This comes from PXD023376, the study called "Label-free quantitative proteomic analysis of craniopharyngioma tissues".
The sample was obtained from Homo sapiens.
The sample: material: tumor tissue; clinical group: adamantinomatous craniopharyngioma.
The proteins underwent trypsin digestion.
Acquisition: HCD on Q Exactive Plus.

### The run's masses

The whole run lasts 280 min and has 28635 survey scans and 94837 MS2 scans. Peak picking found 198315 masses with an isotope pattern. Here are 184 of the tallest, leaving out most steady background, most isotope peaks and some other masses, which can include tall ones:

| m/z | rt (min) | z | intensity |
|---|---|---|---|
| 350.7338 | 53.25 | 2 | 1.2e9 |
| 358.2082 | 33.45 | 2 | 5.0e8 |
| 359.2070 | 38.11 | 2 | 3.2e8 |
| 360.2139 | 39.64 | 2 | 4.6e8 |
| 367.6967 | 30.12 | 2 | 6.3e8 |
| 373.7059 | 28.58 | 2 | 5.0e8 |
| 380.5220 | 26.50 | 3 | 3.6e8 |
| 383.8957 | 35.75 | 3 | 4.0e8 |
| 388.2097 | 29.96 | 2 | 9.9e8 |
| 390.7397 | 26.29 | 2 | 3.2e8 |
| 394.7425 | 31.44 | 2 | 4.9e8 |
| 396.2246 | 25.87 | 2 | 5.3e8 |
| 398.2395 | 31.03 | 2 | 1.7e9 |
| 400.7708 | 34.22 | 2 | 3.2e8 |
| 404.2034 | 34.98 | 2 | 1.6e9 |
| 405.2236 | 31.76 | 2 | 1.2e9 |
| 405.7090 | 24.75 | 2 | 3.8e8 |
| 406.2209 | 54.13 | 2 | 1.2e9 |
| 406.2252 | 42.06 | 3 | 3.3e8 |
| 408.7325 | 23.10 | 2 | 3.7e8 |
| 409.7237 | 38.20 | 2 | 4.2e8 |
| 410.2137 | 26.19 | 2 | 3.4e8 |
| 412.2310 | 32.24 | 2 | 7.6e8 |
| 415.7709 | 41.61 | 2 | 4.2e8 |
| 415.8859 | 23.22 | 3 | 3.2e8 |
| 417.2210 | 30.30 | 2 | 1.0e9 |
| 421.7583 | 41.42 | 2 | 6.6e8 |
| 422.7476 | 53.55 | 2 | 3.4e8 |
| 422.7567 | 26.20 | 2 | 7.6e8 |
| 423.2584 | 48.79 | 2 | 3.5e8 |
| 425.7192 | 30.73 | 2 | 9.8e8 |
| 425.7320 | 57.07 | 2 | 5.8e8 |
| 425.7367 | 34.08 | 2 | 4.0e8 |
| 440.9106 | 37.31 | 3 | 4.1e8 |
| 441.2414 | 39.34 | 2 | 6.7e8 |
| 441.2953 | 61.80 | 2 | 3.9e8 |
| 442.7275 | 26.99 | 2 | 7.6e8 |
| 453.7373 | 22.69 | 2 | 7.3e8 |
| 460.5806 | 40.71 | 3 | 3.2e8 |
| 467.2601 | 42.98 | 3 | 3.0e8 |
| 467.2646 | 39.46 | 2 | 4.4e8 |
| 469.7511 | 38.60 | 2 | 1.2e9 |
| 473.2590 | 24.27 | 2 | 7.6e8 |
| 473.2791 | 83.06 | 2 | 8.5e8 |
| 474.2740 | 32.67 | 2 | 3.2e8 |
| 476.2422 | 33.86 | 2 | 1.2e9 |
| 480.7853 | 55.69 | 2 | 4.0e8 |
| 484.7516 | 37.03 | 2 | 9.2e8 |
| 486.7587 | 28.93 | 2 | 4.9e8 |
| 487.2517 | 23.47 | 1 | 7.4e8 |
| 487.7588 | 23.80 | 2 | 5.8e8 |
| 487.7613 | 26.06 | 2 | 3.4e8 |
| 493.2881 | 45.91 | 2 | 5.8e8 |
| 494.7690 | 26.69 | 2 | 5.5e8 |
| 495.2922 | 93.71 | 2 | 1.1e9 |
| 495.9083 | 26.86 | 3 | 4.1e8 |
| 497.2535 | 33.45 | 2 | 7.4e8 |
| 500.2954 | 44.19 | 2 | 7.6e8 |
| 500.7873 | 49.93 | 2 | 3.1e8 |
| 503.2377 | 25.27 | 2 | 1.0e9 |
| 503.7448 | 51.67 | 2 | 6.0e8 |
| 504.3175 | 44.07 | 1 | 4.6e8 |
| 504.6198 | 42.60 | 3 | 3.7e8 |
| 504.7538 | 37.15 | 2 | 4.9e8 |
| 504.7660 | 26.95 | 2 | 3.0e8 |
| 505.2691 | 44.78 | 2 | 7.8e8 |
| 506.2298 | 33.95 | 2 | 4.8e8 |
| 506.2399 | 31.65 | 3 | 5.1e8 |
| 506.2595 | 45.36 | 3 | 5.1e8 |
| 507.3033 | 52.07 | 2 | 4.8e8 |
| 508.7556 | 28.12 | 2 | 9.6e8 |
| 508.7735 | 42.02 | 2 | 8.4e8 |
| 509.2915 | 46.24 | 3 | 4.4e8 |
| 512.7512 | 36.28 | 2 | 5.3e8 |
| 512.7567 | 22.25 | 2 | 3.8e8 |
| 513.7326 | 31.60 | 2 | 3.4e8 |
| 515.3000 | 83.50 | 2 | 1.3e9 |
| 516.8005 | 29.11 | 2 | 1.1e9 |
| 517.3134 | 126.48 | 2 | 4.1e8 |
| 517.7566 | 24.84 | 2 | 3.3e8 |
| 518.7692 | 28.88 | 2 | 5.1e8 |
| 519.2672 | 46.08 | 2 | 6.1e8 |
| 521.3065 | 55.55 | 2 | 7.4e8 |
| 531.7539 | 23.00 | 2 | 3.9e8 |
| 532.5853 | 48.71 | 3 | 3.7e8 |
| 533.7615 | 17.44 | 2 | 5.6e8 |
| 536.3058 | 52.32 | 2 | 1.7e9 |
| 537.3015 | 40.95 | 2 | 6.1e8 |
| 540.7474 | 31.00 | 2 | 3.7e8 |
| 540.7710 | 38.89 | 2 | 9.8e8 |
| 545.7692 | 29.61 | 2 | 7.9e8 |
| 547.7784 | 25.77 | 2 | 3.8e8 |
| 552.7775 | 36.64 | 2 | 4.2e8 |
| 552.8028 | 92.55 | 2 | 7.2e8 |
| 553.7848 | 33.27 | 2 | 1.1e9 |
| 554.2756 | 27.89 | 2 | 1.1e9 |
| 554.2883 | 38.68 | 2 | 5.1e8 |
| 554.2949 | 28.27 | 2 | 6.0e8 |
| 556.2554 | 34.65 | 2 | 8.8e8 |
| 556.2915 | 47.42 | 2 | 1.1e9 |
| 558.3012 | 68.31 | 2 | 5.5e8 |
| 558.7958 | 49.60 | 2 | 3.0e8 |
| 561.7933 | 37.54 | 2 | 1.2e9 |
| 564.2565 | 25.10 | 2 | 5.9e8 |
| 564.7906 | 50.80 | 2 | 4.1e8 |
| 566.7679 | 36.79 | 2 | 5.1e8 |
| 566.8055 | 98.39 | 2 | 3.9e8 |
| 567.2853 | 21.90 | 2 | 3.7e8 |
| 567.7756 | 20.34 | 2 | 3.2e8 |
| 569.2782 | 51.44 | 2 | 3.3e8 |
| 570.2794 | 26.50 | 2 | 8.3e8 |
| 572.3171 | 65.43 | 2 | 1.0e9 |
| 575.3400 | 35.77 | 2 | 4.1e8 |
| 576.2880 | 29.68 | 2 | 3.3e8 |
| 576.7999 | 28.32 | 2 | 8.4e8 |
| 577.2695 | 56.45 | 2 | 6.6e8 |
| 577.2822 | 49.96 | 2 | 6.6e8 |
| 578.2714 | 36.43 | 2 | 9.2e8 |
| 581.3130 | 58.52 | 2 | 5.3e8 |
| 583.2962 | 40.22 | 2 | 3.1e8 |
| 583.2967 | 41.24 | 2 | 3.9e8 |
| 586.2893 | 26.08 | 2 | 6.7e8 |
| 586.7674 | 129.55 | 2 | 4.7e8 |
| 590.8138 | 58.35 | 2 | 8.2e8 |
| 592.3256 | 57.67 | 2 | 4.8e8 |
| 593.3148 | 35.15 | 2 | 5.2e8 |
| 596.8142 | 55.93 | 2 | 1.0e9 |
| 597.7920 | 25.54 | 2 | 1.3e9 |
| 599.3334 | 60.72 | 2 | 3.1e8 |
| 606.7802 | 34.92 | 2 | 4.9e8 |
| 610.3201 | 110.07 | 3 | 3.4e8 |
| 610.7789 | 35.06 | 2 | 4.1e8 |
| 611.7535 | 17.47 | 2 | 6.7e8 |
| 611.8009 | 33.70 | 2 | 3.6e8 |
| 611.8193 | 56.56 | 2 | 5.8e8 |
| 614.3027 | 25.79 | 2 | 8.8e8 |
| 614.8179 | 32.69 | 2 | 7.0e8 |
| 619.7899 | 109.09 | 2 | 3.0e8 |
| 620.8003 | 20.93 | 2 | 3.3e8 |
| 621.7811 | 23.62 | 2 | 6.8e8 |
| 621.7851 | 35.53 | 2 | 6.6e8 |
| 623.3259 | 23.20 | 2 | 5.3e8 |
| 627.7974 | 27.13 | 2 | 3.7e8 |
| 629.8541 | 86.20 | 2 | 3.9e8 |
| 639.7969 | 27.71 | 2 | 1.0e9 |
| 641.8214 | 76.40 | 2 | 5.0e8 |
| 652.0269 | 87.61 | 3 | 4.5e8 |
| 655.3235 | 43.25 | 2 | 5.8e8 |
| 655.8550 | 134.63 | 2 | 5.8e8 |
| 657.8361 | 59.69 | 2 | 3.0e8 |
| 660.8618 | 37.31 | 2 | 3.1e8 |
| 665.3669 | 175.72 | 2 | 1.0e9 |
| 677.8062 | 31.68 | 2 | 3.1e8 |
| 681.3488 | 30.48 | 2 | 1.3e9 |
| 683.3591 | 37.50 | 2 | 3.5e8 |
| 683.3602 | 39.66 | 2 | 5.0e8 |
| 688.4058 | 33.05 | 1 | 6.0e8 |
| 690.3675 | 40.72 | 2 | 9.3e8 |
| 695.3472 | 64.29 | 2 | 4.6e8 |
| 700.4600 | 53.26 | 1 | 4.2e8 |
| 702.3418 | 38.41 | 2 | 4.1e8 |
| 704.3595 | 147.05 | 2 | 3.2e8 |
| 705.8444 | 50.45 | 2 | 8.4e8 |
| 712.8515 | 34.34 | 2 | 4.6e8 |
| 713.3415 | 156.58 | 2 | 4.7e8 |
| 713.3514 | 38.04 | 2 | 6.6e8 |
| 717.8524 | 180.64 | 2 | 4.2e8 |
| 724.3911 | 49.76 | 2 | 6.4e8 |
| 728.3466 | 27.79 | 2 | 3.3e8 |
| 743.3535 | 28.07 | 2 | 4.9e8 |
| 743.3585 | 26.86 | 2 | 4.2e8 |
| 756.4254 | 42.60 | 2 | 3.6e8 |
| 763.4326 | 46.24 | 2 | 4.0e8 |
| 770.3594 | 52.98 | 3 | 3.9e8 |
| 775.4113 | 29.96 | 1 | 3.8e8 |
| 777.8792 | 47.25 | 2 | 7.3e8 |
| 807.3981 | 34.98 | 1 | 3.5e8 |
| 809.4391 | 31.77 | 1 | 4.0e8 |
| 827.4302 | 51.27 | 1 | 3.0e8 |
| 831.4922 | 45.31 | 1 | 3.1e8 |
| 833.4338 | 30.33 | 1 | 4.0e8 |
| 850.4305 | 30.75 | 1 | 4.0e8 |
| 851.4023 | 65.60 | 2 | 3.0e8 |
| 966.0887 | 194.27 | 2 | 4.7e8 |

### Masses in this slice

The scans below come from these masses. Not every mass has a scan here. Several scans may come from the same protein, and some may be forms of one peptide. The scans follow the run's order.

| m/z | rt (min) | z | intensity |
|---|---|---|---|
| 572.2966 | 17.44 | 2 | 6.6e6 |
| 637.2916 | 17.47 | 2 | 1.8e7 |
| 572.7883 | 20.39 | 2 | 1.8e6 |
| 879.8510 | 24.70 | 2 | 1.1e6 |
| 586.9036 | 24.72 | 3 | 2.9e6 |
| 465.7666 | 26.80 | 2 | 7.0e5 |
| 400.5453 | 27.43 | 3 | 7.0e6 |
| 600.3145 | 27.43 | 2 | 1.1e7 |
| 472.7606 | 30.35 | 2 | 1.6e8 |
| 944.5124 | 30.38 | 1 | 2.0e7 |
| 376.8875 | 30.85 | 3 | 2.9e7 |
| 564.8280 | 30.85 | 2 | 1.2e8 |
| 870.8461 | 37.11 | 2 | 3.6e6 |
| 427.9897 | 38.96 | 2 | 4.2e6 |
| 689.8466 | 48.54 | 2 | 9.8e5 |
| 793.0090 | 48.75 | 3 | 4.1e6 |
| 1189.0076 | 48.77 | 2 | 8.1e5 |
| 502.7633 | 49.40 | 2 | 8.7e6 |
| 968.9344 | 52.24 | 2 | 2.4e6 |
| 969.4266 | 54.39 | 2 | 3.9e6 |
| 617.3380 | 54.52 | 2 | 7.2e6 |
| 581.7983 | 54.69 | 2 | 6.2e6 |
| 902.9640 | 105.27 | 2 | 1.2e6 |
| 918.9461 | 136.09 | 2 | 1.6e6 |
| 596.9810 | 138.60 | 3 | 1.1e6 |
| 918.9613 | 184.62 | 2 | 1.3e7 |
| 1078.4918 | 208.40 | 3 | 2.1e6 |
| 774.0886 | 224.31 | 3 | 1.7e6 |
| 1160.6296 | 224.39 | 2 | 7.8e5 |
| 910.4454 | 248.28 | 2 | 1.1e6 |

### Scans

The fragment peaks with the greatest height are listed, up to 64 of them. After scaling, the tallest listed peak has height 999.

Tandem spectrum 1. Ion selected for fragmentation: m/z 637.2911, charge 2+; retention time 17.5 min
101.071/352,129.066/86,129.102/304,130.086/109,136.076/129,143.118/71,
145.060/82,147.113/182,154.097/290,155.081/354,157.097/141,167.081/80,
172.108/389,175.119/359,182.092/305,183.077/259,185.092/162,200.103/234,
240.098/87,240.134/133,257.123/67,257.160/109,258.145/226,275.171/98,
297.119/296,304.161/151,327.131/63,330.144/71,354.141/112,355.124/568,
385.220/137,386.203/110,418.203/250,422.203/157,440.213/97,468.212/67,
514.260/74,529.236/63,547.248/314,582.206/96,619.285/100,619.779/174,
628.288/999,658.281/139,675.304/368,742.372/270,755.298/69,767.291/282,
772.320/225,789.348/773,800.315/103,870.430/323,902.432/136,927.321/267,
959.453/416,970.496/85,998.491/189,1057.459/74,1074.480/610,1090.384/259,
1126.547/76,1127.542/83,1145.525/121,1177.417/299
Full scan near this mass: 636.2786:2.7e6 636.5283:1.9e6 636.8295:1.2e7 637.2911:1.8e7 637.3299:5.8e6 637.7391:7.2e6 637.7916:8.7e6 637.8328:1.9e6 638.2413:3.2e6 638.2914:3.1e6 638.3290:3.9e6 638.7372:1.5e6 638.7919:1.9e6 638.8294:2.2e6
First choice: QAN(+0.98)GLNQENER
Assignment confidence: 99%
From: Laminin subunit alpha-3 (LAMA3, Q16787)
Assignments: a1+ 101.071; a2+ 172.108; y1+ 175.119; b2-H2O+ 182.092; b2-NH3+ 183.077; b2+ 200.103; b3-H2O+ 297.119; y2+ 304.161; b4-H2O+ 354.141; b4-NH3+ 355.124; y3+ 418.203; b5-NH3+ 468.212; y4-H2O+ 529.236; y4+ 547.248; p-H2O++ 628.288; y5-NH3+ 658.281; y5+ 675.304; y6-NH3+ 772.320; y6+ 789.348; y7+ 902.432; y8+ 959.453; y9-NH3+ 1057.459; y9+ 1074.480; y10+ 1145.525

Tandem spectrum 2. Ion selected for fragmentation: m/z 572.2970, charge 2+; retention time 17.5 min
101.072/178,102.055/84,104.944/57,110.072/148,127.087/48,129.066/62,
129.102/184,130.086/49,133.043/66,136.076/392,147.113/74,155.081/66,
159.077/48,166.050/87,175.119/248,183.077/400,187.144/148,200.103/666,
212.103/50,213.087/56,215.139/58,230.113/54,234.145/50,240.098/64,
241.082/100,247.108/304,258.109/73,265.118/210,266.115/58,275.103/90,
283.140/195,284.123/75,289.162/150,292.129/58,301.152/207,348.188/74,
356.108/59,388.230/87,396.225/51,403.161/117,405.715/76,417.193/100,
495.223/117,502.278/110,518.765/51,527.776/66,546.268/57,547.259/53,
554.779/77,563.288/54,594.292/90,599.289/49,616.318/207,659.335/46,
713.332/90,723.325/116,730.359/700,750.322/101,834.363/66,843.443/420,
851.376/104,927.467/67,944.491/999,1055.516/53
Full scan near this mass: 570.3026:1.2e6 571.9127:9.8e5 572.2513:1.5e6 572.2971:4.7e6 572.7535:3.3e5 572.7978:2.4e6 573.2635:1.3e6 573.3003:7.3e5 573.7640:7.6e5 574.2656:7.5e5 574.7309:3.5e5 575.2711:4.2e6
First choice: AQTLNNNVNR
Assignment confidence: 99%
From: Laminin subunit alpha-3 (LAMA3, Q16787)
Assignments: immonium Q 101.072; y1+ 175.119; b2-NH3+ 183.077; TL-CO internal 187.144; b2+ 200.103; QT-H2O internal 212.103; TL internal 215.139; QT internal 230.113; b3-H2O+ 283.140; b3-NH3+ 284.123; y2+ 289.162; b3+ 301.152; y3+ 388.230; b4-H2O+ 396.225; y4+ 502.278; y9-H2O++ 527.776; p-H2O++ 563.288; y5-NH3+ 599.289; y5+ 616.318; y6-NH3+ 713.332; y6+ 730.359; y7+ 843.443; y8-NH3+ 927.467; y8+ 944.491; y9-NH3+ 1055.516

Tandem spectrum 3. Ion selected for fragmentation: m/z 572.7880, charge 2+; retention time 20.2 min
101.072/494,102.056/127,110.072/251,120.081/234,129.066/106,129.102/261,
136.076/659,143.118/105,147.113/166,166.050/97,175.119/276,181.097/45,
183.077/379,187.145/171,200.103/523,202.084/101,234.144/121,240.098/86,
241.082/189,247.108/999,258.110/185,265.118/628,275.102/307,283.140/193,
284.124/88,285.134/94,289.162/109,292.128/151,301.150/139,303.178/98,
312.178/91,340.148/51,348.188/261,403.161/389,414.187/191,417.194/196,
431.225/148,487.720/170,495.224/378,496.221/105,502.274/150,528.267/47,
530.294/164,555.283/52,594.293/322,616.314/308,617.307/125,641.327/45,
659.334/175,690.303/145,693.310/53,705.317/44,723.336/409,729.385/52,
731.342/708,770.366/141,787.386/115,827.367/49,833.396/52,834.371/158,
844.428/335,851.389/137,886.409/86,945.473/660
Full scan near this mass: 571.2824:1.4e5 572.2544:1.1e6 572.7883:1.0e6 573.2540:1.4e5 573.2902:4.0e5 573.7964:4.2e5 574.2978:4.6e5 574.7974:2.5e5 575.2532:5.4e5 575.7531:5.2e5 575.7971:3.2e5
Against scan 2, this peptide measures about 0.98 Da heavier. Recurring here: that scan's b2+, b3+, y1+, y2+, y4+ and y5+. Shifted by that mass: scan 2's y6+ to 731.342, y7+ to 844.428, y8+ to 945.473.
First choice: AQTLN(+0.98)NNVNR
Assignment confidence: 55%
Alternatives: AQTLNN(+0.98)NVNR (prob. 40%)
From: Laminin subunit alpha-3 (LAMA3, Q16787)
Assignments, taking the likeliest candidate: immonium Q 101.072; y1+ 175.119; b2-NH3+ 183.077; b2+ 200.103; b3-H2O+ 283.140; b3-NH3+ 284.124; y2+ 289.162; b3+ 301.150; y4+ 502.274; y9-H2O++ 528.267; y5+ 616.314; y6+ 731.342; y7+ 844.428; y8+ 945.473

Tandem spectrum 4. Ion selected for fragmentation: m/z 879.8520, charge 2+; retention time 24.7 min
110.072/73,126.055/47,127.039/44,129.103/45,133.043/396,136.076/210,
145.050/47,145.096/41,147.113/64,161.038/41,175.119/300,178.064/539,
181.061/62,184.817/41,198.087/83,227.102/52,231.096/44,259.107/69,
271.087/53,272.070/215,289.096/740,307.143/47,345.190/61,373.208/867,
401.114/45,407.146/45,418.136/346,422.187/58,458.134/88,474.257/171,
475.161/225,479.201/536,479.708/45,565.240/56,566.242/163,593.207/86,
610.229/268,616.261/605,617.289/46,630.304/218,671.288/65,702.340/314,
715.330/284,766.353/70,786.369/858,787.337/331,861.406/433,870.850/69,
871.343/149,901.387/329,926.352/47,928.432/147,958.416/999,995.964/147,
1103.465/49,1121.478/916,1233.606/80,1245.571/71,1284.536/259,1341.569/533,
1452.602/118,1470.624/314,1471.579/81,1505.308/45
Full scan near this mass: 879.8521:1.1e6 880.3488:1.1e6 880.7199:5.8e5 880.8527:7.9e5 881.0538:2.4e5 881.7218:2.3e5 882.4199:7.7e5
First choice: C(+57.02)QEGYYGN(+0.98)AVHGSC(+57.02)R
Assignment confidence: 99%
From: Laminin subunit alpha-3 (LAMA3, Q16787)
Assignments: immonium H 110.072; a1+ 133.043; immonium Y 136.076; y1+ 175.119; b2-H2O+ 271.087; b2-NH3+ 272.070; b2+ 289.096; b3-NH3+ 401.114; b3+ 418.136; y3+ 422.187; b4-NH3+ 458.134; b4+ 475.161; y4+ 479.201; y9++ 479.708; y5+ 616.261; y12++ 671.288; y6+ 715.330; y7+ 786.369; p-H2O++ 870.850; p-NH3++ 871.343; y8+ 901.387; y9+ 958.416; y10-H2O+ 1103.465; y10+ 1121.478; y11+ 1284.536; y12+ 1341.569; y13-H2O+ 1452.602; y13+ 1470.624

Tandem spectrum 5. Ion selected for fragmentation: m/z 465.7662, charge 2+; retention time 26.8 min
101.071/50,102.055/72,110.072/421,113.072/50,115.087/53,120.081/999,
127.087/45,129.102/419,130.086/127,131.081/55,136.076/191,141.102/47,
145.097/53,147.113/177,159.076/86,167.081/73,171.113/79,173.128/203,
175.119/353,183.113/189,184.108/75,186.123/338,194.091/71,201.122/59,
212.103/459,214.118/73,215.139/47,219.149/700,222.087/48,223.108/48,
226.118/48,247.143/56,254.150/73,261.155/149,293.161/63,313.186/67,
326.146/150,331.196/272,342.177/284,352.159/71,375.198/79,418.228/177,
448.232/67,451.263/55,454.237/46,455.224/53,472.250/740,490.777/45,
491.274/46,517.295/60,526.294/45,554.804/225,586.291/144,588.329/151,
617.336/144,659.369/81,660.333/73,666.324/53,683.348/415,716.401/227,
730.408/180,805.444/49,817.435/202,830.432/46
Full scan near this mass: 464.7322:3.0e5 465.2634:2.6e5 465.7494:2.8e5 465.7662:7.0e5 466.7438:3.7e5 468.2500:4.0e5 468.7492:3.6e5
First choice: LSAAAVSPSK
Assignment confidence: 99%
From: Reticulon-4 (RTN4, Q9NQC3)
Assignments: y1-H2O+ 129.102; y1-NH3+ 130.086; y1+ 147.113; a2+ 173.128; b2-H2O+ 183.113; b2+ 201.122; b3-H2O+ 254.150; y3-H2O+ 313.186; y3+ 331.196; y4+ 418.228; y5+ 517.295; y6+ 588.329; y7+ 659.369; y8+ 730.408; y9+ 817.435

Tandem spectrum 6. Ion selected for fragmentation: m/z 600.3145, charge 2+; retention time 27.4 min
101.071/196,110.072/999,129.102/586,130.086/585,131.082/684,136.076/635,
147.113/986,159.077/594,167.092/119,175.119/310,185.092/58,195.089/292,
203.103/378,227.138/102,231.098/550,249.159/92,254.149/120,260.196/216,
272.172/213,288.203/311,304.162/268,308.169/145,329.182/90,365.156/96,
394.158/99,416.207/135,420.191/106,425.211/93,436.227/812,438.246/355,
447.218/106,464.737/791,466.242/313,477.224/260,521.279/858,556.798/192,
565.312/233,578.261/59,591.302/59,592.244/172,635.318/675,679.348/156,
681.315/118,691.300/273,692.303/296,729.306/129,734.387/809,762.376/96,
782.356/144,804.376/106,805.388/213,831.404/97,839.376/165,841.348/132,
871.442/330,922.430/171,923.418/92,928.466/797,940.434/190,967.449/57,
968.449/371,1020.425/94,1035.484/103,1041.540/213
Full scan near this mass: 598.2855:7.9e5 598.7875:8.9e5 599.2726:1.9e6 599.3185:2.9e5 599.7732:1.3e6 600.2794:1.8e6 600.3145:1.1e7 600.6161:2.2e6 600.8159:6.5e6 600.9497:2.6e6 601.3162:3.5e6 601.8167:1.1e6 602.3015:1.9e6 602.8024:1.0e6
First choice: SALGHVNC(+57.02)TIK
Assignment confidence: 99%
From: Reticulon-4 (RTN4, Q9NQC3)
Assignments: immonium H 110.072; y1-H2O+ 129.102; y1-NH3+ 130.086; a2+ 131.082; y1+ 147.113; b2+ 159.077; GH-CO internal 167.092; GH internal 195.089; b3-H2O+ 254.149; y2+ 260.196; LGH internal 308.169; b4+ 329.182; b8++ 420.191; y7++ 436.227; a5+ 438.246; y8++ 464.737; b5+ 466.242; y4+ 521.279; y10++ 556.798; b6+ 565.312; p-H2O++ 591.302; y5+ 635.318; b7+ 679.348; y6+ 734.387; b8+ 839.376; y7+ 871.442; b9-H2O+ 922.430; y8+ 928.466; b9+ 940.434; y9+ 1041.540

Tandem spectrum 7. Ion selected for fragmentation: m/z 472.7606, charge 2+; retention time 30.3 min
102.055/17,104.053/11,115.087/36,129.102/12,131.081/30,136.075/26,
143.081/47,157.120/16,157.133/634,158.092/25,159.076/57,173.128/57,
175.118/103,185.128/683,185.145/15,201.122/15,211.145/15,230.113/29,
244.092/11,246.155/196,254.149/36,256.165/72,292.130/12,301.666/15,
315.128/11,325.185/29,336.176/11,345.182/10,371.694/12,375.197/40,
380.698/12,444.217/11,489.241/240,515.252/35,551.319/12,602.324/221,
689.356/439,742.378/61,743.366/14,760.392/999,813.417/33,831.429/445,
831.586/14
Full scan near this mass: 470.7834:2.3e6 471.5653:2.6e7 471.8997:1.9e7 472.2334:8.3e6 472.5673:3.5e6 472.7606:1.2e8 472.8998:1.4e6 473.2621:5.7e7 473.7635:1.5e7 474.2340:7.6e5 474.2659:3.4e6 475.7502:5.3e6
First choice: LAASLNEAR
Assignment confidence: 99%
From: Laminin subunit alpha-3 (LAMA3, Q16787)
Assignments: immonium E 102.055; AA-CO internal 115.087; AS-CO internal 131.081; AA internal 143.081; a2+ 157.133; y1-NH3+ 158.092; AS internal 159.076; SL-CO internal 173.128; y1+ 175.118; b2+ 185.128; SL internal 201.122; AAS internal 230.113; NE internal 244.092; y2+ 246.155; b3+ 256.165; y5++ 301.666; NEA internal 315.128; b4-H2O+ 325.185; y6-H2O++ 336.176; y6++ 345.182; y7-H2O++ 371.694; y3+ 375.197; y7++ 380.698; y4+ 489.241; y5+ 602.324; y6+ 689.356; y7-H2O+ 742.378; y7-NH3+ 743.366; y7+ 760.392; y8-H2O+ 813.417; y8+ 831.429

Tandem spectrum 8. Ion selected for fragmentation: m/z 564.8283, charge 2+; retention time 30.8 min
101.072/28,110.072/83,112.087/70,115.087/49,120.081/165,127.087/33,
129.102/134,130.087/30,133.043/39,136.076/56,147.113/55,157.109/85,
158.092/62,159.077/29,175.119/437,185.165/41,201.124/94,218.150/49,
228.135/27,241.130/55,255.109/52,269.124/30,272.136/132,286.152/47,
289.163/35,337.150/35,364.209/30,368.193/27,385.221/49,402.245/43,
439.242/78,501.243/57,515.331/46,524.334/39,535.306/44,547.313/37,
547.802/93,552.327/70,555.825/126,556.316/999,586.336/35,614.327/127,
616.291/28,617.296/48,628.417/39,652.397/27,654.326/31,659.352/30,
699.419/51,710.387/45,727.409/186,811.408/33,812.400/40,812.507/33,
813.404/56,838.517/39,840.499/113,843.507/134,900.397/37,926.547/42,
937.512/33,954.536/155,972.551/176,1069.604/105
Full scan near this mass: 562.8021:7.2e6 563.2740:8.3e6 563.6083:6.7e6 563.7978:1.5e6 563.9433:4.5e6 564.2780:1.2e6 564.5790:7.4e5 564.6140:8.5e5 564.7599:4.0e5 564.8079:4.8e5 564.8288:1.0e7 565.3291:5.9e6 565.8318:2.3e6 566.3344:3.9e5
First choice: RESQLLLNR
Assignment confidence: 99%
From: Laminin subunit alpha-3 (LAMA3, Q16787)
Assignments: immonium Q 101.072; immonium R-NH3 112.087; y1-H2O+ 157.109; y1-NH3+ 158.092; y1+ 175.119; LN internal 228.135; b2-NH3+ 269.124; y2-NH3+ 272.136; b2+ 286.152; y2+ 289.163; b6++ 364.209; y3-NH3+ 385.221; y3+ 402.245; b4+ 501.243; y4+ 515.331; p-H2O++ 555.825; p-NH3++ 556.316; a5+ 586.336; b5+ 614.327; y5+ 628.417; a6+ 699.419; b6-NH3+ 710.387; b6+ 727.409; b7+ 840.499; y7+ 843.507; a8+ 926.547; b8-NH3+ 937.512; b8+ 954.536; y8+ 972.551

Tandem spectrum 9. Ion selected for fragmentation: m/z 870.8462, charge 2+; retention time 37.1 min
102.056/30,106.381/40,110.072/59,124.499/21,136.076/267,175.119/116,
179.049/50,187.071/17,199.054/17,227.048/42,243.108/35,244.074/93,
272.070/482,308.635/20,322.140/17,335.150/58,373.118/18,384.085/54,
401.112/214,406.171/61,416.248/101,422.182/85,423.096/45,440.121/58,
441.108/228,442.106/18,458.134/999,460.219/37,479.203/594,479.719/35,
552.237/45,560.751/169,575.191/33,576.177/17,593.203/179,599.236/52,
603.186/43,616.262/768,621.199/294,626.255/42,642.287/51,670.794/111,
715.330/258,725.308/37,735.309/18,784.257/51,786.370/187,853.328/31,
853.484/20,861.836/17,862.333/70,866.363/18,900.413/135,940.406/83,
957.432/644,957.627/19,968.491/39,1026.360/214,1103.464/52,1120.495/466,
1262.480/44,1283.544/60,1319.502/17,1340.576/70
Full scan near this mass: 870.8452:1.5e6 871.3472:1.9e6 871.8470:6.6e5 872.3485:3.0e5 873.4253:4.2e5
Compared with scan 4, this peptide measures about 18.01 Da lighter. The peaks in common include scan 4's y1+, y3+, y4+, y5+, y6+ and y7+.
First choice: C(+57.02)Q(-17.03)EGYYGNAVHGSC(+57.02)R
Assignment confidence: 90%
From: Laminin subunit alpha-3 (LAMA3, Q16787)
Assignments: immonium E 102.056; immonium H 110.072; immonium Y 136.076; y1+ 175.119; EG internal 187.071; GNA internal 243.108; a2+ 244.074; b2+ 272.070; y2+ 335.150; a3+ 373.118; b3-NH3+ 384.085; b3+ 401.112; YGNA internal 406.171; y3+ 422.182; b4-H2O+ 440.121; b4-NH3+ 441.108; b4+ 458.134; y4+ 479.203; y10-NH3++ 552.237; y10++ 560.751; a5+ 593.203; y5-NH3+ 599.236; b5-H2O+ 603.186; y5+ 616.262; b5+ 621.199; y11++ 642.287; y12++ 670.794; y6+ 715.330; y13++ 735.309; b6+ 784.257; y7+ 786.370; p-H2O++ 861.836; p-NH3++ 862.333; y8+ 900.413; y9-NH3+ 940.406; y9+ 957.432; b9+ 1026.360; y10-NH3+ 1103.464; y10+ 1120.495; b11+ 1262.480; y11+ 1283.544; b12+ 1319.502; y12+ 1340.576

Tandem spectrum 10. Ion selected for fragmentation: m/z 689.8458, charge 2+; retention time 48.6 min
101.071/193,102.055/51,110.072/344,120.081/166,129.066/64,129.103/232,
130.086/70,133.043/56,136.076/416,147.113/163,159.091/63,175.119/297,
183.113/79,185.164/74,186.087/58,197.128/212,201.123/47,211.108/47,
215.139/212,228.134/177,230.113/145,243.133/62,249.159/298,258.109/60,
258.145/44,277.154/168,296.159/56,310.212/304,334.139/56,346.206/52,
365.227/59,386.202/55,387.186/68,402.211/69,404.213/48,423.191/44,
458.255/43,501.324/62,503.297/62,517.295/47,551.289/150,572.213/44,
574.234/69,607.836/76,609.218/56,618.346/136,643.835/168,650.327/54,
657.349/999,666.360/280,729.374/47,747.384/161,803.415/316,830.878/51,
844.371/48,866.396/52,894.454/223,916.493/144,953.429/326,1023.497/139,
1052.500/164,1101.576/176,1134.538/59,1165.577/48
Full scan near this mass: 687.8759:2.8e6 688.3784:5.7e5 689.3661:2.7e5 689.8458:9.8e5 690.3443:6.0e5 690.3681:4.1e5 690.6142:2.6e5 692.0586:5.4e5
First choice: LNQEFETLQEK
Assignment confidence: 99%
From: Laminin subunit alpha-3 (LAMA3, Q16787)
Assignments: immonium Q 101.071; immonium E 102.055; immonium F 120.081; y1-H2O+ 129.103; y1-NH3+ 130.086; y1+ 147.113; b2-NH3+ 211.108; b2+ 228.134; y2-H2O+ 258.145; y3-H2O+ 386.202; y3-NH3+ 387.186; y3+ 404.213; y4+ 517.295; y5+ 618.346; y6-H2O+ 729.374; y6+ 747.384; y7+ 894.454; y8+ 1023.497; y9-NH3+ 1134.538

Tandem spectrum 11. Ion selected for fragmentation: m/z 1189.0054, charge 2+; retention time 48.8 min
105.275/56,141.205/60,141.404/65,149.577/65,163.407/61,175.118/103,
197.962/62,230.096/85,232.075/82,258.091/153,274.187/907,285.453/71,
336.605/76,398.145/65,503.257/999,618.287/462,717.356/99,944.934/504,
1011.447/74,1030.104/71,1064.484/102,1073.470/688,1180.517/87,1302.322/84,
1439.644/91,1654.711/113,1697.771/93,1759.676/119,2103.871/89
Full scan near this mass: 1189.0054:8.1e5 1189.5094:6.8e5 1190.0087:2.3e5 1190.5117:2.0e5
First choice: AC(+57.02)PC(+57.02)PHTNSFATGC(+57.02)VVN(+0.98)GGDVR
Assignment confidence: 90%
From: Laminin subunit alpha-3 (LAMA3, Q16787)
Assignments: y1+ 175.118; C(+57.02)P-CO internal 230.096; b2+ 232.075; C(+57.02)P internal 258.091; y2+ 274.187; y5+ 503.257; y6+ 618.287; y7+ 717.356; y18++ 944.934; y20-H2O++ 1064.484; y20++ 1073.470; p-NH3++ 1180.517; y14+ 1439.644; b20+ 2103.871

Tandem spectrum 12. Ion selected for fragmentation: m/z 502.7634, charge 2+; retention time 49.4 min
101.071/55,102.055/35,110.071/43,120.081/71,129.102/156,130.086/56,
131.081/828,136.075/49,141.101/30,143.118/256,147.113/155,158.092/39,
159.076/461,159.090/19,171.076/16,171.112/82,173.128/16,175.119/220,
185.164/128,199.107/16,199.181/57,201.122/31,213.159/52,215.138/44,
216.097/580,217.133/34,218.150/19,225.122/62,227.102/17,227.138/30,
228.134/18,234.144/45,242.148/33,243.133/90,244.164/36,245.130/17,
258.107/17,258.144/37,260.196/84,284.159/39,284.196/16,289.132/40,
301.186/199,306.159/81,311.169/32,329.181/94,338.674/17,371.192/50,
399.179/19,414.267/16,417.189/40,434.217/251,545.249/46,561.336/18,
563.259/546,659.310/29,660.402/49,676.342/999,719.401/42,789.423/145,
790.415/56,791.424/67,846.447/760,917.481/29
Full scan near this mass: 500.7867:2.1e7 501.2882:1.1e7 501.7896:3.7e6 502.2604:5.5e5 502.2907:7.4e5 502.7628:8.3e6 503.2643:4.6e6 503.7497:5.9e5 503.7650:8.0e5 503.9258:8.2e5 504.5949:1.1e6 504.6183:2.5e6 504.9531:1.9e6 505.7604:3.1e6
First choice: SAGLLEQMR
Assignment confidence: 99%
From: Laminin subunit alpha-3 (LAMA3, Q16787)
Assignments: immonium Q 101.071; immonium E 102.055; a2+ 131.081; GL-CO internal 143.118; y1-NH3+ 158.092; b2+ 159.076; GL internal 171.112; y1+ 175.119; LE-CO internal 215.138; b3+ 216.097; LE-H2O internal 225.122; AGL internal 242.148; LE internal 243.133; EQ internal 258.107; GLL internal 284.196; y2-NH3+ 289.132; a4+ 301.186; y2+ 306.159; b4-H2O+ 311.169; b4+ 329.181; y5++ 338.674; LEQ internal 371.192; y3-NH3+ 417.189; y3+ 434.217; y4-H2O+ 545.249; y4+ 563.259; y5-NH3+ 659.310; y5+ 676.342; y6+ 789.423; y7+ 846.447; y8+ 917.481

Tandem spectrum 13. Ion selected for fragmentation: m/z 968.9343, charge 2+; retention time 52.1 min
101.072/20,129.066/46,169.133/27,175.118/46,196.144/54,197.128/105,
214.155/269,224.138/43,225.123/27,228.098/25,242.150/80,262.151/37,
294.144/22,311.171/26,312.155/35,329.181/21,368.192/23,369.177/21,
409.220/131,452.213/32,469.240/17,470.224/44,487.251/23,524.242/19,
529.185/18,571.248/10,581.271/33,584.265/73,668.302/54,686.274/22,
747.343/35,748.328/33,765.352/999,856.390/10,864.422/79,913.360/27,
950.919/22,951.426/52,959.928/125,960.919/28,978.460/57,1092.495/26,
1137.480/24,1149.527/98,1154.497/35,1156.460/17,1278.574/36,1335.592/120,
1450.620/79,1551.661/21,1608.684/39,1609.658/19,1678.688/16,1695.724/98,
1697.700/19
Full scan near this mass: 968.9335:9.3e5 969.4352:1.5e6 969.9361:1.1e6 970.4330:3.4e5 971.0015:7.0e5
First choice: QISGTDGEGNNVPSGDFSR
Assignment confidence: 99%
From: Laminin subunit alpha-3 (LAMA3, Q16787)
Assignments: a1+ 101.072; VP-CO internal 169.133; y1+ 175.118; VP internal 197.128; a2+ 214.155; b2-H2O+ 224.138; b2-NH3+ 225.123; b2+ 242.150; y2+ 262.151; b3-H2O+ 311.171; b3-NH3+ 312.155; b3+ 329.181; b4-H2O+ 368.192; b4-NH3+ 369.177; y3+ 409.220; b5-H2O+ 469.240; b5-NH3+ 470.224; b5+ 487.251; y4+ 524.242; y5+ 581.271; b6-H2O+ 584.265; y6+ 668.302; y7-H2O+ 747.343; y7-NH3+ 748.328; y7+ 765.352; y8+ 864.422; p-H2O++ 959.928; y9+ 978.460; y10+ 1092.495; y11+ 1149.527; b12-H2O+ 1154.497; y12+ 1278.574; y13+ 1335.592; y14+ 1450.620; y15+ 1551.661; y16+ 1608.684; y17-NH3+ 1678.688; y17+ 1695.724

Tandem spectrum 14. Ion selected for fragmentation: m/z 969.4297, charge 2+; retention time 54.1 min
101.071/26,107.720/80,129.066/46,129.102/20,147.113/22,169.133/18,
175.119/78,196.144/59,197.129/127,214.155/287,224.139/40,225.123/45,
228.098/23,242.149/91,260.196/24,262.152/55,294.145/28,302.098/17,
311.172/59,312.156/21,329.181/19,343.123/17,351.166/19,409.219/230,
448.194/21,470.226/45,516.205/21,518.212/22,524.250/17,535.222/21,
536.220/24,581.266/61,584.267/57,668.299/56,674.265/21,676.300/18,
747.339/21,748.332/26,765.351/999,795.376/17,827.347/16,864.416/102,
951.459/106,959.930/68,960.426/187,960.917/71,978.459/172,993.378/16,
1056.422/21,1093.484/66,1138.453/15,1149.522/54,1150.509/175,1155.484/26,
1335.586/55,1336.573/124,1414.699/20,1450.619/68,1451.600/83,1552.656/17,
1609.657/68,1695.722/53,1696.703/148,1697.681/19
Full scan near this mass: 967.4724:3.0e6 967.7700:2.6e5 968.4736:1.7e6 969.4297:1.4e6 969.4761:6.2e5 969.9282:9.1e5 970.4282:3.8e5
Compared with scan 13, this peptide measures about 0.99 Da heavier. Recurring here: that scan's y2+, y3+, y4+, y5+, y6+, y7+, y8+ and y9+. Moved by the same mass: scan 13's y10+ to 1093.484, y11+ to 1150.509, y13+ to 1336.573, y14+ to 1451.600, y15+ to 1552.656.
First choice: QISGTDGEGN(+0.98)NVPSGDFSR
Assignment confidence: 95%
From: Laminin subunit alpha-3 (LAMA3, Q16787)
Assignments: a1+ 101.071; VP-CO internal 169.133; y1+ 175.119; VP internal 197.129; a2+ 214.155; b2-H2O+ 224.139; b2-NH3+ 225.123; b2+ 242.149; y2+ 262.152; DGE internal 302.098; b3-H2O+ 311.172; b3-NH3+ 312.156; b3+ 329.181; y3+ 409.219; b5-NH3+ 470.226; y4+ 524.250; y5+ 581.266; b6-H2O+ 584.267; y6+ 668.299; y7-H2O+ 747.339; y7-NH3+ 748.332; y7+ 765.351; b9-H2O+ 827.347; y8+ 864.416; p-H2O++ 960.426; p-NH3++ 960.917; y9+ 978.459; b11-H2O+ 1056.422; y10+ 1093.484; y11+ 1150.509; b12-H2O+ 1155.484; y13+ 1336.573; y14+ 1451.600; y15+ 1552.656; y16+ 1609.657; y17+ 1696.703

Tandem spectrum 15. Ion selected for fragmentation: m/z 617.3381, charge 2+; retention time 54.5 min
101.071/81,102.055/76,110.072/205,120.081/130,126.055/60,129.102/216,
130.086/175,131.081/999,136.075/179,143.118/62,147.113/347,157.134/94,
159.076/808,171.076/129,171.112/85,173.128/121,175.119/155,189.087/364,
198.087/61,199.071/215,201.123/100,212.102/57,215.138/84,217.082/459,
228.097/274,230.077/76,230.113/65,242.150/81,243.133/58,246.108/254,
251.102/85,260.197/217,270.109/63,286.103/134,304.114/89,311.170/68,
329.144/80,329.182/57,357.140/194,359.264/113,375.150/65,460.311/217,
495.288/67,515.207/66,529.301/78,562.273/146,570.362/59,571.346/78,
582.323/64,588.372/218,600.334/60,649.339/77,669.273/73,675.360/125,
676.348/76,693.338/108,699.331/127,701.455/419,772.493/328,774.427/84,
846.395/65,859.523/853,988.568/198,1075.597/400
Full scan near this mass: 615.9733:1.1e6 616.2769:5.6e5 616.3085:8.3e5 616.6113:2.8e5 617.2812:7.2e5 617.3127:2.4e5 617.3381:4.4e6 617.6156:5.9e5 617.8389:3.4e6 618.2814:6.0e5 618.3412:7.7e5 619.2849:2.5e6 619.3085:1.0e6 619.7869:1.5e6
First choice: SASESALQTVIK
Assignment confidence: 99%
From: Laminin subunit alpha-3 (LAMA3, Q16787)
Assignments: immonium Q 101.071; immonium E 102.055; y1-H2O+ 129.102; y1-NH3+ 130.086; a2+ 131.081; y1+ 147.113; b2+ 159.076; TV-CO internal 173.128; SE-CO internal 189.087; SE-H2O internal 199.071; TV internal 201.123; QT-H2O internal 212.102; SE internal 217.082; b3-H2O+ 228.097; QT internal 230.113; LQ internal 242.150; b3+ 246.108; y2+ 260.197; SES-H2O internal 286.103; SES internal 304.114; QTV-H2O internal 311.170; QTV internal 329.182; b4-H2O+ 357.140; y3+ 359.264; b4+ 375.150; y4+ 460.311; b6-H2O+ 515.207; y10-H2O++ 529.301; y5-H2O+ 570.362; y5-NH3+ 571.346; y5+ 588.372; y6+ 701.455; y7+ 772.493; y8+ 859.523; y9+ 988.568; y10+ 1075.597

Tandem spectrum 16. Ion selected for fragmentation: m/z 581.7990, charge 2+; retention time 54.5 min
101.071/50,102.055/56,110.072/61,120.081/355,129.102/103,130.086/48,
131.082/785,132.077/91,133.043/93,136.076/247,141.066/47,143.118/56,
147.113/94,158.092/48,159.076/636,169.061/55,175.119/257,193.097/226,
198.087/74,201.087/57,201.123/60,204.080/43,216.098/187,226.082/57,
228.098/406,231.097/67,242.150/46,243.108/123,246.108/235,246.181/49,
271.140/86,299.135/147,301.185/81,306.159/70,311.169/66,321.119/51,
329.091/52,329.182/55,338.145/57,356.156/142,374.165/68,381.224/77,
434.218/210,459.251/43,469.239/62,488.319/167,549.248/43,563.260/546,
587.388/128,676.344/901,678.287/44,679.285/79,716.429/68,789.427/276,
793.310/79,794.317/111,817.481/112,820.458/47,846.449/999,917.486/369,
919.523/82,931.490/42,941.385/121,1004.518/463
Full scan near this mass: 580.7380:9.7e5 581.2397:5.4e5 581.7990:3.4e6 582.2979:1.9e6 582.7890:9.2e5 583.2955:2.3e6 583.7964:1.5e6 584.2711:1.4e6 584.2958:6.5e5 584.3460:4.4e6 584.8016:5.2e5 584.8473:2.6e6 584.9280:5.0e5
Against scan 12, this peptide measures about 158.07 Da heavier. The peaks in common include scan 12's y1+, y2+, y3+, y4+, y5+, y6+, y7+ and y8+. Moved by the same mass: that scan's b3+ to 374.165 (b5+ here).
First choice: SASAGLLEQMR
Assignment confidence: 99%
From: Laminin subunit alpha-3 (LAMA3, Q16787)
Assignments: immonium Q 101.071; immonium E 102.055; a2+ 131.082; b2-H2O+ 141.066; y1-NH3+ 158.092; b2+ 159.076; y1+ 175.119; SAG-H2O internal 198.087; SAG internal 216.098; b3-H2O+ 228.098; AGL internal 242.150; b3+ 246.108; b4-H2O+ 299.135; y2+ 306.159; SAGL internal 329.182; b5-H2O+ 356.156; b5+ 374.165; y3+ 434.218; y8++ 459.251; b6-H2O+ 469.239; y4+ 563.260; y5+ 676.344; y6+ 789.427; y7+ 846.449; y8+ 917.486; y9+ 1004.518

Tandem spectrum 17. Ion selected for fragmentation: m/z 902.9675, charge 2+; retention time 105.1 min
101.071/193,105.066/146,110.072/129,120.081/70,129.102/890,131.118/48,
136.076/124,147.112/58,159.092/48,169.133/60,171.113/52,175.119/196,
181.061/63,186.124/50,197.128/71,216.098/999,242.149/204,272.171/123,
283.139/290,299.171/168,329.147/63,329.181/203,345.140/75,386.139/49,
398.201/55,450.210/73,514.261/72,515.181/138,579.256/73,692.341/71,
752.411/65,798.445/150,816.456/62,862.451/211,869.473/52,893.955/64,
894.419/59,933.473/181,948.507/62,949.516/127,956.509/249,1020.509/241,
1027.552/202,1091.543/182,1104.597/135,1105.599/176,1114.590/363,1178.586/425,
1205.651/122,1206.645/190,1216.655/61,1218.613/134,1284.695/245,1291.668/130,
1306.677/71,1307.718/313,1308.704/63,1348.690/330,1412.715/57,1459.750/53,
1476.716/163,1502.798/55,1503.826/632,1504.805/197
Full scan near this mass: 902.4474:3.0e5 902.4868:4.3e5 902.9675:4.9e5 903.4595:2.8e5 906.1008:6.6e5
First choice: SQLQGLSASAGLLEQM(+15.99)R
Assignment confidence: 99%
From: Laminin subunit alpha-3 (LAMA3, Q16787)
Assignments: immonium Q 101.071; y1+ 175.119; b2+ 216.098; AGL internal 242.149; LQG internal 299.171; b3+ 329.181; y3+ 450.210; b5+ 514.261; y4+ 579.256; y5+ 692.341; y7-CH4SO+ 798.445; y7+ 862.451; p-H2O++ 893.955; y8+ 933.473; y9-CH4SO+ 956.509; y9+ 1020.509; y10-CH4SO+ 1027.552; y10+ 1091.543; y11-CH4SO+ 1114.590; y11+ 1178.586; y13-CH4SO+ 1284.695; y12+ 1291.668; y13+ 1348.690

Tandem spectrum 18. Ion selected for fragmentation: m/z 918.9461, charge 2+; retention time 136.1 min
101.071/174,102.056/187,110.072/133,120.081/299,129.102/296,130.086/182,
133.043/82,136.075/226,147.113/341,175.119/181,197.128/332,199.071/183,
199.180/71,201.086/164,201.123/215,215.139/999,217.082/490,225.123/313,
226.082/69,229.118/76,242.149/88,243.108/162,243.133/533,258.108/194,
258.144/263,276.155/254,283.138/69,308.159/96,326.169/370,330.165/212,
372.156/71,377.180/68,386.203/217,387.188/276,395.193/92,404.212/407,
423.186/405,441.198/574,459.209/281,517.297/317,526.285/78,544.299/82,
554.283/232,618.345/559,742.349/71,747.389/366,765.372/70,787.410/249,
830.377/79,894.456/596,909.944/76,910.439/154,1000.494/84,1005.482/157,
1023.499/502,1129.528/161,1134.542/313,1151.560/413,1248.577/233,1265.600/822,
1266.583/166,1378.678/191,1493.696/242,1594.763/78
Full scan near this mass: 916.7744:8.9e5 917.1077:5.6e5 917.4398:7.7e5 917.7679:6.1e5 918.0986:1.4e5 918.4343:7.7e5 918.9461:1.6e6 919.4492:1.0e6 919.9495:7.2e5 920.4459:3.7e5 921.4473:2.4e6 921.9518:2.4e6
Relative to scan 10, this peptide measures about 458.20 Da heavier. Shared peaks include scan 10's y1+, y3+, y4+, y5+, y6+, y7+ and y8+.
First choice: ELTDLNQEFETLQEK
Assignment confidence: 99%
From: Laminin subunit alpha-3 (LAMA3, Q16787)
Assignments: immonium Q 101.071; a1+ 102.056; immonium F 120.081; y1-H2O+ 129.102; y1-NH3+ 130.086; y1+ 147.113; TD-H2O internal 199.071; DL-CO internal 201.123; a2+ 215.139; TD internal 217.082; b2-H2O+ 225.123; DL internal 229.118; LQ internal 242.149; NQ internal 243.108; b2+ 243.133; QE internal 258.108; y2-H2O+ 258.144; y2+ 276.155; b3-H2O+ 326.169; LTD internal 330.165; y3-H2O+ 386.203; y3-NH3+ 387.188; y3+ 404.212; b4-H2O+ 441.198; b4+ 459.209; y4+ 517.297; b5-H2O+ 554.283; y5+ 618.345; y6+ 747.389; y7+ 894.456; p-H2O++ 909.944; p-NH3++ 910.439; y8-H2O+ 1005.482; y8+ 1023.499; y9-NH3+ 1134.542; y9+ 1151.560; y10-NH3+ 1248.577; y10+ 1265.600; y11+ 1378.678; y12+ 1493.696; y13+ 1594.763

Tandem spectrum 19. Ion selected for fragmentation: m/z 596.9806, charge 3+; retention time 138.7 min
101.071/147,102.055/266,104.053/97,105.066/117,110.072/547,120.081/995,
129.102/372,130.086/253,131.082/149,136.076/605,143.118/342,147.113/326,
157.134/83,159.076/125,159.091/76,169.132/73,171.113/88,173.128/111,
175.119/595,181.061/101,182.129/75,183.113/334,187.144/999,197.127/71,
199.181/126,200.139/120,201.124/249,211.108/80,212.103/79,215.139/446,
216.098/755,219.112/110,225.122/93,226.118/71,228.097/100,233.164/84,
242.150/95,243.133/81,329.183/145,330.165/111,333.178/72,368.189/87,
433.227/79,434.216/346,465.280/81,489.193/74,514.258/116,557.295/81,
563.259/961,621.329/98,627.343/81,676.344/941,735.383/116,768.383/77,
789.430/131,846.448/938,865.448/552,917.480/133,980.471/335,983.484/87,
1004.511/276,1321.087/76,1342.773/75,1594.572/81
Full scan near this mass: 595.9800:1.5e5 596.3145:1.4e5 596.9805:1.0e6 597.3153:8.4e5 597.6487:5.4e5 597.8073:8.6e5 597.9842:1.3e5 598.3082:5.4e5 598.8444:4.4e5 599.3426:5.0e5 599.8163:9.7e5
Against scan 17, the neutral mass is about 16.00 Da lighter. Shared peaks include that scan's b2+, b3+, b5+ and y1+. Shifted by that mass: that scan's y3+ to 434.216, y4+ to 563.259, y5+ to 676.344, y7+ to 846.448, y8+ to 917.480.
First choice: SQLQGLSASAGLLEQMR
Assignment confidence: 99%
From: Laminin subunit alpha-3 (LAMA3, Q16787)
Assignments: immonium Q 101.071; immonium E 102.055; immonium M 104.053; y1+ 175.119; b2+ 216.098; AGL internal 242.150; b3+ 329.183; y5-NH3++ 330.165; y3+ 434.216; b5+ 514.258; y4+ 563.259; b6+ 627.343; y5+ 676.344; b8-NH3+ 768.383; y6+ 789.430; y7+ 846.448; y8+ 917.480; b11-NH3+ 983.484; y9+ 1004.511

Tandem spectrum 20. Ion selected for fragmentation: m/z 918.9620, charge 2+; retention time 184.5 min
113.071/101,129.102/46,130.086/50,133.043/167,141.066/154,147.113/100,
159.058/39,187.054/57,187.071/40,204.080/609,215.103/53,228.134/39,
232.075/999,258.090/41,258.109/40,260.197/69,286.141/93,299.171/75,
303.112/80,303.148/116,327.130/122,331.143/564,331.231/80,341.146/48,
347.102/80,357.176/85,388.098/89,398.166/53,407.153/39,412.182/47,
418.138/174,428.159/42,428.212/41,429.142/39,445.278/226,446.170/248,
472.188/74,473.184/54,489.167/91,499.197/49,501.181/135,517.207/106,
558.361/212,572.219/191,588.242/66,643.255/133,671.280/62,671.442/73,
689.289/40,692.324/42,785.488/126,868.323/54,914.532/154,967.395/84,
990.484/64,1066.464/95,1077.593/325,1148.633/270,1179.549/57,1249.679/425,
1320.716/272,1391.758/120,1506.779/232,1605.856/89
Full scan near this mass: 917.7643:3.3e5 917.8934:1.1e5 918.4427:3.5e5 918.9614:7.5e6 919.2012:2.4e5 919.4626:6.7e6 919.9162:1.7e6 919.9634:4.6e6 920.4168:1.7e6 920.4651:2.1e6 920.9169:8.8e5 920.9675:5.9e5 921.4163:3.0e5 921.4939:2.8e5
First choice: C(+57.02)AVDAATAYENILNAIK
Assignment confidence: 99%
From: Laminin subunit alpha-3 (LAMA3, Q16787)
Assignments: y1-H2O+ 129.102; y1-NH3+ 130.086; a1+ 133.043; y1+ 147.113; DA internal 187.071; a2+ 204.080; VD internal 215.103; NI internal 228.134; b2+ 232.075; DAA internal 258.109; y2+ 260.197; AVD internal 286.141; LNA internal 299.171; a3+ 303.148; b3+ 331.143; y3+ 331.231; ENI internal 357.176; YEN internal 407.153; b4-H2O+ 428.159; y4+ 445.278; b4+ 446.170; b5-H2O+ 499.197; b5+ 517.207; y5+ 558.361; b6+ 588.242; b7-H2O+ 671.280; y6+ 671.442; b7+ 689.289; y7+ 785.488; y8+ 914.532; y9+ 1077.593; y10+ 1148.633; y11+ 1249.679; y12+ 1320.716; y13+ 1391.758; y14+ 1506.779; y15+ 1605.856

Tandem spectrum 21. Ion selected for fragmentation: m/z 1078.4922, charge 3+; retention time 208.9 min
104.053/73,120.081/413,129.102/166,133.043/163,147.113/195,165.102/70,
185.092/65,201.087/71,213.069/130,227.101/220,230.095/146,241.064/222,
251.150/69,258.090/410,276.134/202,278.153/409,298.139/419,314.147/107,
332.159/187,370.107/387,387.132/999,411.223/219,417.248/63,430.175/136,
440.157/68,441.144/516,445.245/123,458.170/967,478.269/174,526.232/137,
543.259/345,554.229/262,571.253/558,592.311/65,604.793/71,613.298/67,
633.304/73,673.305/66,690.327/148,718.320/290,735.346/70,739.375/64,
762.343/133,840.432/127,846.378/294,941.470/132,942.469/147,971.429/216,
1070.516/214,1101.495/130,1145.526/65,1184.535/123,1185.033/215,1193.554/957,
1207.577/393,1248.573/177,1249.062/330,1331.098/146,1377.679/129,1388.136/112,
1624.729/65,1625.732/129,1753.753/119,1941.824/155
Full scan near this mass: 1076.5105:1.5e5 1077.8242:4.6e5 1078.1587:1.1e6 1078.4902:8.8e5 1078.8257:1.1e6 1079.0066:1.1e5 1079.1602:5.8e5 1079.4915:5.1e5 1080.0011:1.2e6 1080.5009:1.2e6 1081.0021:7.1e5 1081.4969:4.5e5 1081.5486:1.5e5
First choice: no confident match

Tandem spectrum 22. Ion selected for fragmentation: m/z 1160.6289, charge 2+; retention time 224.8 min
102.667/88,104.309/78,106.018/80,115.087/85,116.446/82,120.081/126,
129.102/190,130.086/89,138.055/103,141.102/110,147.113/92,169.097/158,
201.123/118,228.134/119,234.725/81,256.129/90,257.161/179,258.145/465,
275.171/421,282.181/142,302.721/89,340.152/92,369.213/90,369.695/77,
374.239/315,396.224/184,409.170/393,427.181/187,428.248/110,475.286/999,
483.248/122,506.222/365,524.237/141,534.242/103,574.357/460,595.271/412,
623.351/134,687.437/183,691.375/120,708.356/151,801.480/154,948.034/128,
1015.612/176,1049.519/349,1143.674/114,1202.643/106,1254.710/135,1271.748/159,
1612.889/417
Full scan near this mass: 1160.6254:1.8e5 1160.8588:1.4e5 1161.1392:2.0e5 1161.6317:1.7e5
First choice: (-17.03)-QEVSPALNNLQQTLNIVTVQK
Assignment confidence: 99%
From: Laminin subunit alpha-3 (LAMA3, Q16787)
Assignments: y1-H2O+ 129.102; y1-NH3+ 130.086; PA-CO internal 141.102; y1+ 147.113; PA internal 169.097; VT internal 201.123; LN internal 228.134; SPA internal 256.129; y2-H2O+ 257.161; y2-NH3+ 258.145; y2+ 275.171; PAL internal 282.181; b3+ 340.152; SPAL internal 369.213; y3+ 374.239; PALN internal 396.224; b4-H2O+ 409.170; b4+ 427.181; NIVT internal 428.248; y4+ 475.286; b5-H2O+ 506.222; b5+ 524.237; y5+ 574.357; b6+ 595.271; PALNNL internal 623.351; y6+ 687.437; b7+ 708.356; y7+ 801.480; y9+ 1015.612; b10+ 1049.519; y10+ 1143.674; y11-NH3+ 1254.710; y11+ 1271.748; y14+ 1612.889

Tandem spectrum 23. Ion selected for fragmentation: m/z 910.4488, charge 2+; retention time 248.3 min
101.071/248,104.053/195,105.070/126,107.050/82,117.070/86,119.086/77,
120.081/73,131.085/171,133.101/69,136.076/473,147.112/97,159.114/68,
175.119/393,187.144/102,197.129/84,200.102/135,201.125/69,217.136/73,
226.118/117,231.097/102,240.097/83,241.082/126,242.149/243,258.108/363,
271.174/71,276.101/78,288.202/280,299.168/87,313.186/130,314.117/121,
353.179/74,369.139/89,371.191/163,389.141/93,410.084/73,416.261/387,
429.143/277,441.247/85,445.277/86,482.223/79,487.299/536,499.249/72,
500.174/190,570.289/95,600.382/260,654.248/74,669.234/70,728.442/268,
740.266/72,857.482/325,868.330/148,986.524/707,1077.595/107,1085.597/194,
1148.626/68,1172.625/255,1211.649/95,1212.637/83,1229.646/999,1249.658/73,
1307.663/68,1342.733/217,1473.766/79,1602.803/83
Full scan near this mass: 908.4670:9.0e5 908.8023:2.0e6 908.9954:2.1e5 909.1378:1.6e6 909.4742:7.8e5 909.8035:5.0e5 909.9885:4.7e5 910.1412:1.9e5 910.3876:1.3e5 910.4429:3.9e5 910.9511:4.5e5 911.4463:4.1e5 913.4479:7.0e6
First choice: C(+39.99)AVDAATAYENILNAIK
Assignment confidence: 40%
From: Laminin subunit alpha-3 (LAMA3, Q16787), if the peptide is right
Assignments: immonium Y 136.076; y1+ 147.112; b3+ 314.117; b4+ 429.143; y4+ 445.277; b5+ 500.174; b7-H2O+ 654.248; y9+ 1077.595; y10+ 1148.626

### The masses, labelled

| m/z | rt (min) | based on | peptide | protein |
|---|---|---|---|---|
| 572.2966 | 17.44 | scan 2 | AQTLNNNVNR | LAMA3 |
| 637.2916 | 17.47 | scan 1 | QAN(+0.98)GLNQENER | LAMA3 |
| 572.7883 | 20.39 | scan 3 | AQTLN(+0.98)NNVNR (site uncertain) | LAMA3 |
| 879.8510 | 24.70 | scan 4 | C(+57.02)QEGYYGN(+0.98)AVHGSC(+57.02)R | LAMA3 |
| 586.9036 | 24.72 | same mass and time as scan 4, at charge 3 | C(+57.02)QEGYYGN(+0.98)AVHGSC(+57.02)R | LAMA3 |
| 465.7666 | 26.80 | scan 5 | LSAAAVSPSK | RTN4 |
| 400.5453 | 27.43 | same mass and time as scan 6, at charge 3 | SALGHVNC(+57.02)TIK | RTN4 |
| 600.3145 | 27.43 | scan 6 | SALGHVNC(+57.02)TIK | RTN4 |
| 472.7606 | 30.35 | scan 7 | LAASLNEAR | LAMA3 |
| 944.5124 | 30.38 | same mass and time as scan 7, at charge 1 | LAASLNEAR | LAMA3 |
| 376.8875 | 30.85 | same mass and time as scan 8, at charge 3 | RESQLLLNR | LAMA3 |
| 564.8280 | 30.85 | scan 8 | RESQLLLNR | LAMA3 |
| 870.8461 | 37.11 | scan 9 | C(+57.02)Q(-17.03)EGYYGNAVHGSC(+57.02)R | LAMA3 |
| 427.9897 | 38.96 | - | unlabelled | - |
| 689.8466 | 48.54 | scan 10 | LNQEFETLQEK | LAMA3 |
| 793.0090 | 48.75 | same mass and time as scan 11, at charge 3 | AC(+57.02)PC(+57.02)PHTNSFATGC(+57.02)VVN(+0.98)GGDVR | LAMA3 |
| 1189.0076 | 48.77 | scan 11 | AC(+57.02)PC(+57.02)PHTNSFATGC(+57.02)VVN(+0.98)GGDVR | LAMA3 |
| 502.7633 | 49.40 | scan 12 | SAGLLEQMR | LAMA3 |
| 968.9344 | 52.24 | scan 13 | QISGTDGEGNNVPSGDFSR | LAMA3 |
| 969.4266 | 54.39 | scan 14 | QISGTDGEGN(+0.98)NVPSGDFSR | LAMA3 |
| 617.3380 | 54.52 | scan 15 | SASESALQTVIK | LAMA3 |
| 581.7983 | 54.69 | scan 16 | SASAGLLEQMR | LAMA3 |
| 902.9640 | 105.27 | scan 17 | SQLQGLSASAGLLEQM(+15.99)R | LAMA3 |
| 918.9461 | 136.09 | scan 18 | ELTDLNQEFETLQEK | LAMA3 |
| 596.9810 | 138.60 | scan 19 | SQLQGLSASAGLLEQMR | LAMA3 |
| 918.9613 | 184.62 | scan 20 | C(+57.02)AVDAATAYENILNAIK | LAMA3 |
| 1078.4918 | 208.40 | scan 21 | unlabelled | - |
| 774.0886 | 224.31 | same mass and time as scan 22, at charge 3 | (-17.03)-QEVSPALNNLQQTLNIVTVQK | LAMA3 |
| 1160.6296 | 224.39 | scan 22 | (-17.03)-QEVSPALNNLQQTLNIVTVQK | LAMA3 |
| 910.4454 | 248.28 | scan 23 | C(+39.99)AVDAATAYENILNAIK (only a guess) | LAMA3, if the peptide is right |

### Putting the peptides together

- Scans 1, 2, 3, 4, 7, 8, 9, 10, 11, 12, 13, 14, 15, 16, 17, 18, 19, 20 and 22: 15 peptides of Laminin subunit alpha-3 (LAMA3, Q16787). These scans cover residues 1718-1754, 1845-1861, 1894-1908, 1916-1925, 1950-1968, 1997-2005, 2051-2061, 2111-2119, 2171-2187, 2198-2209 and 2239-2259 of its 3333 residues. Scan 23 may belong here too.
- Scans 5 and 6: 2 peptides of Reticulon-4 (RTN4, Q9NQC3). These scans cover residues 123-132 and 1094-1104 of its 1192 residues.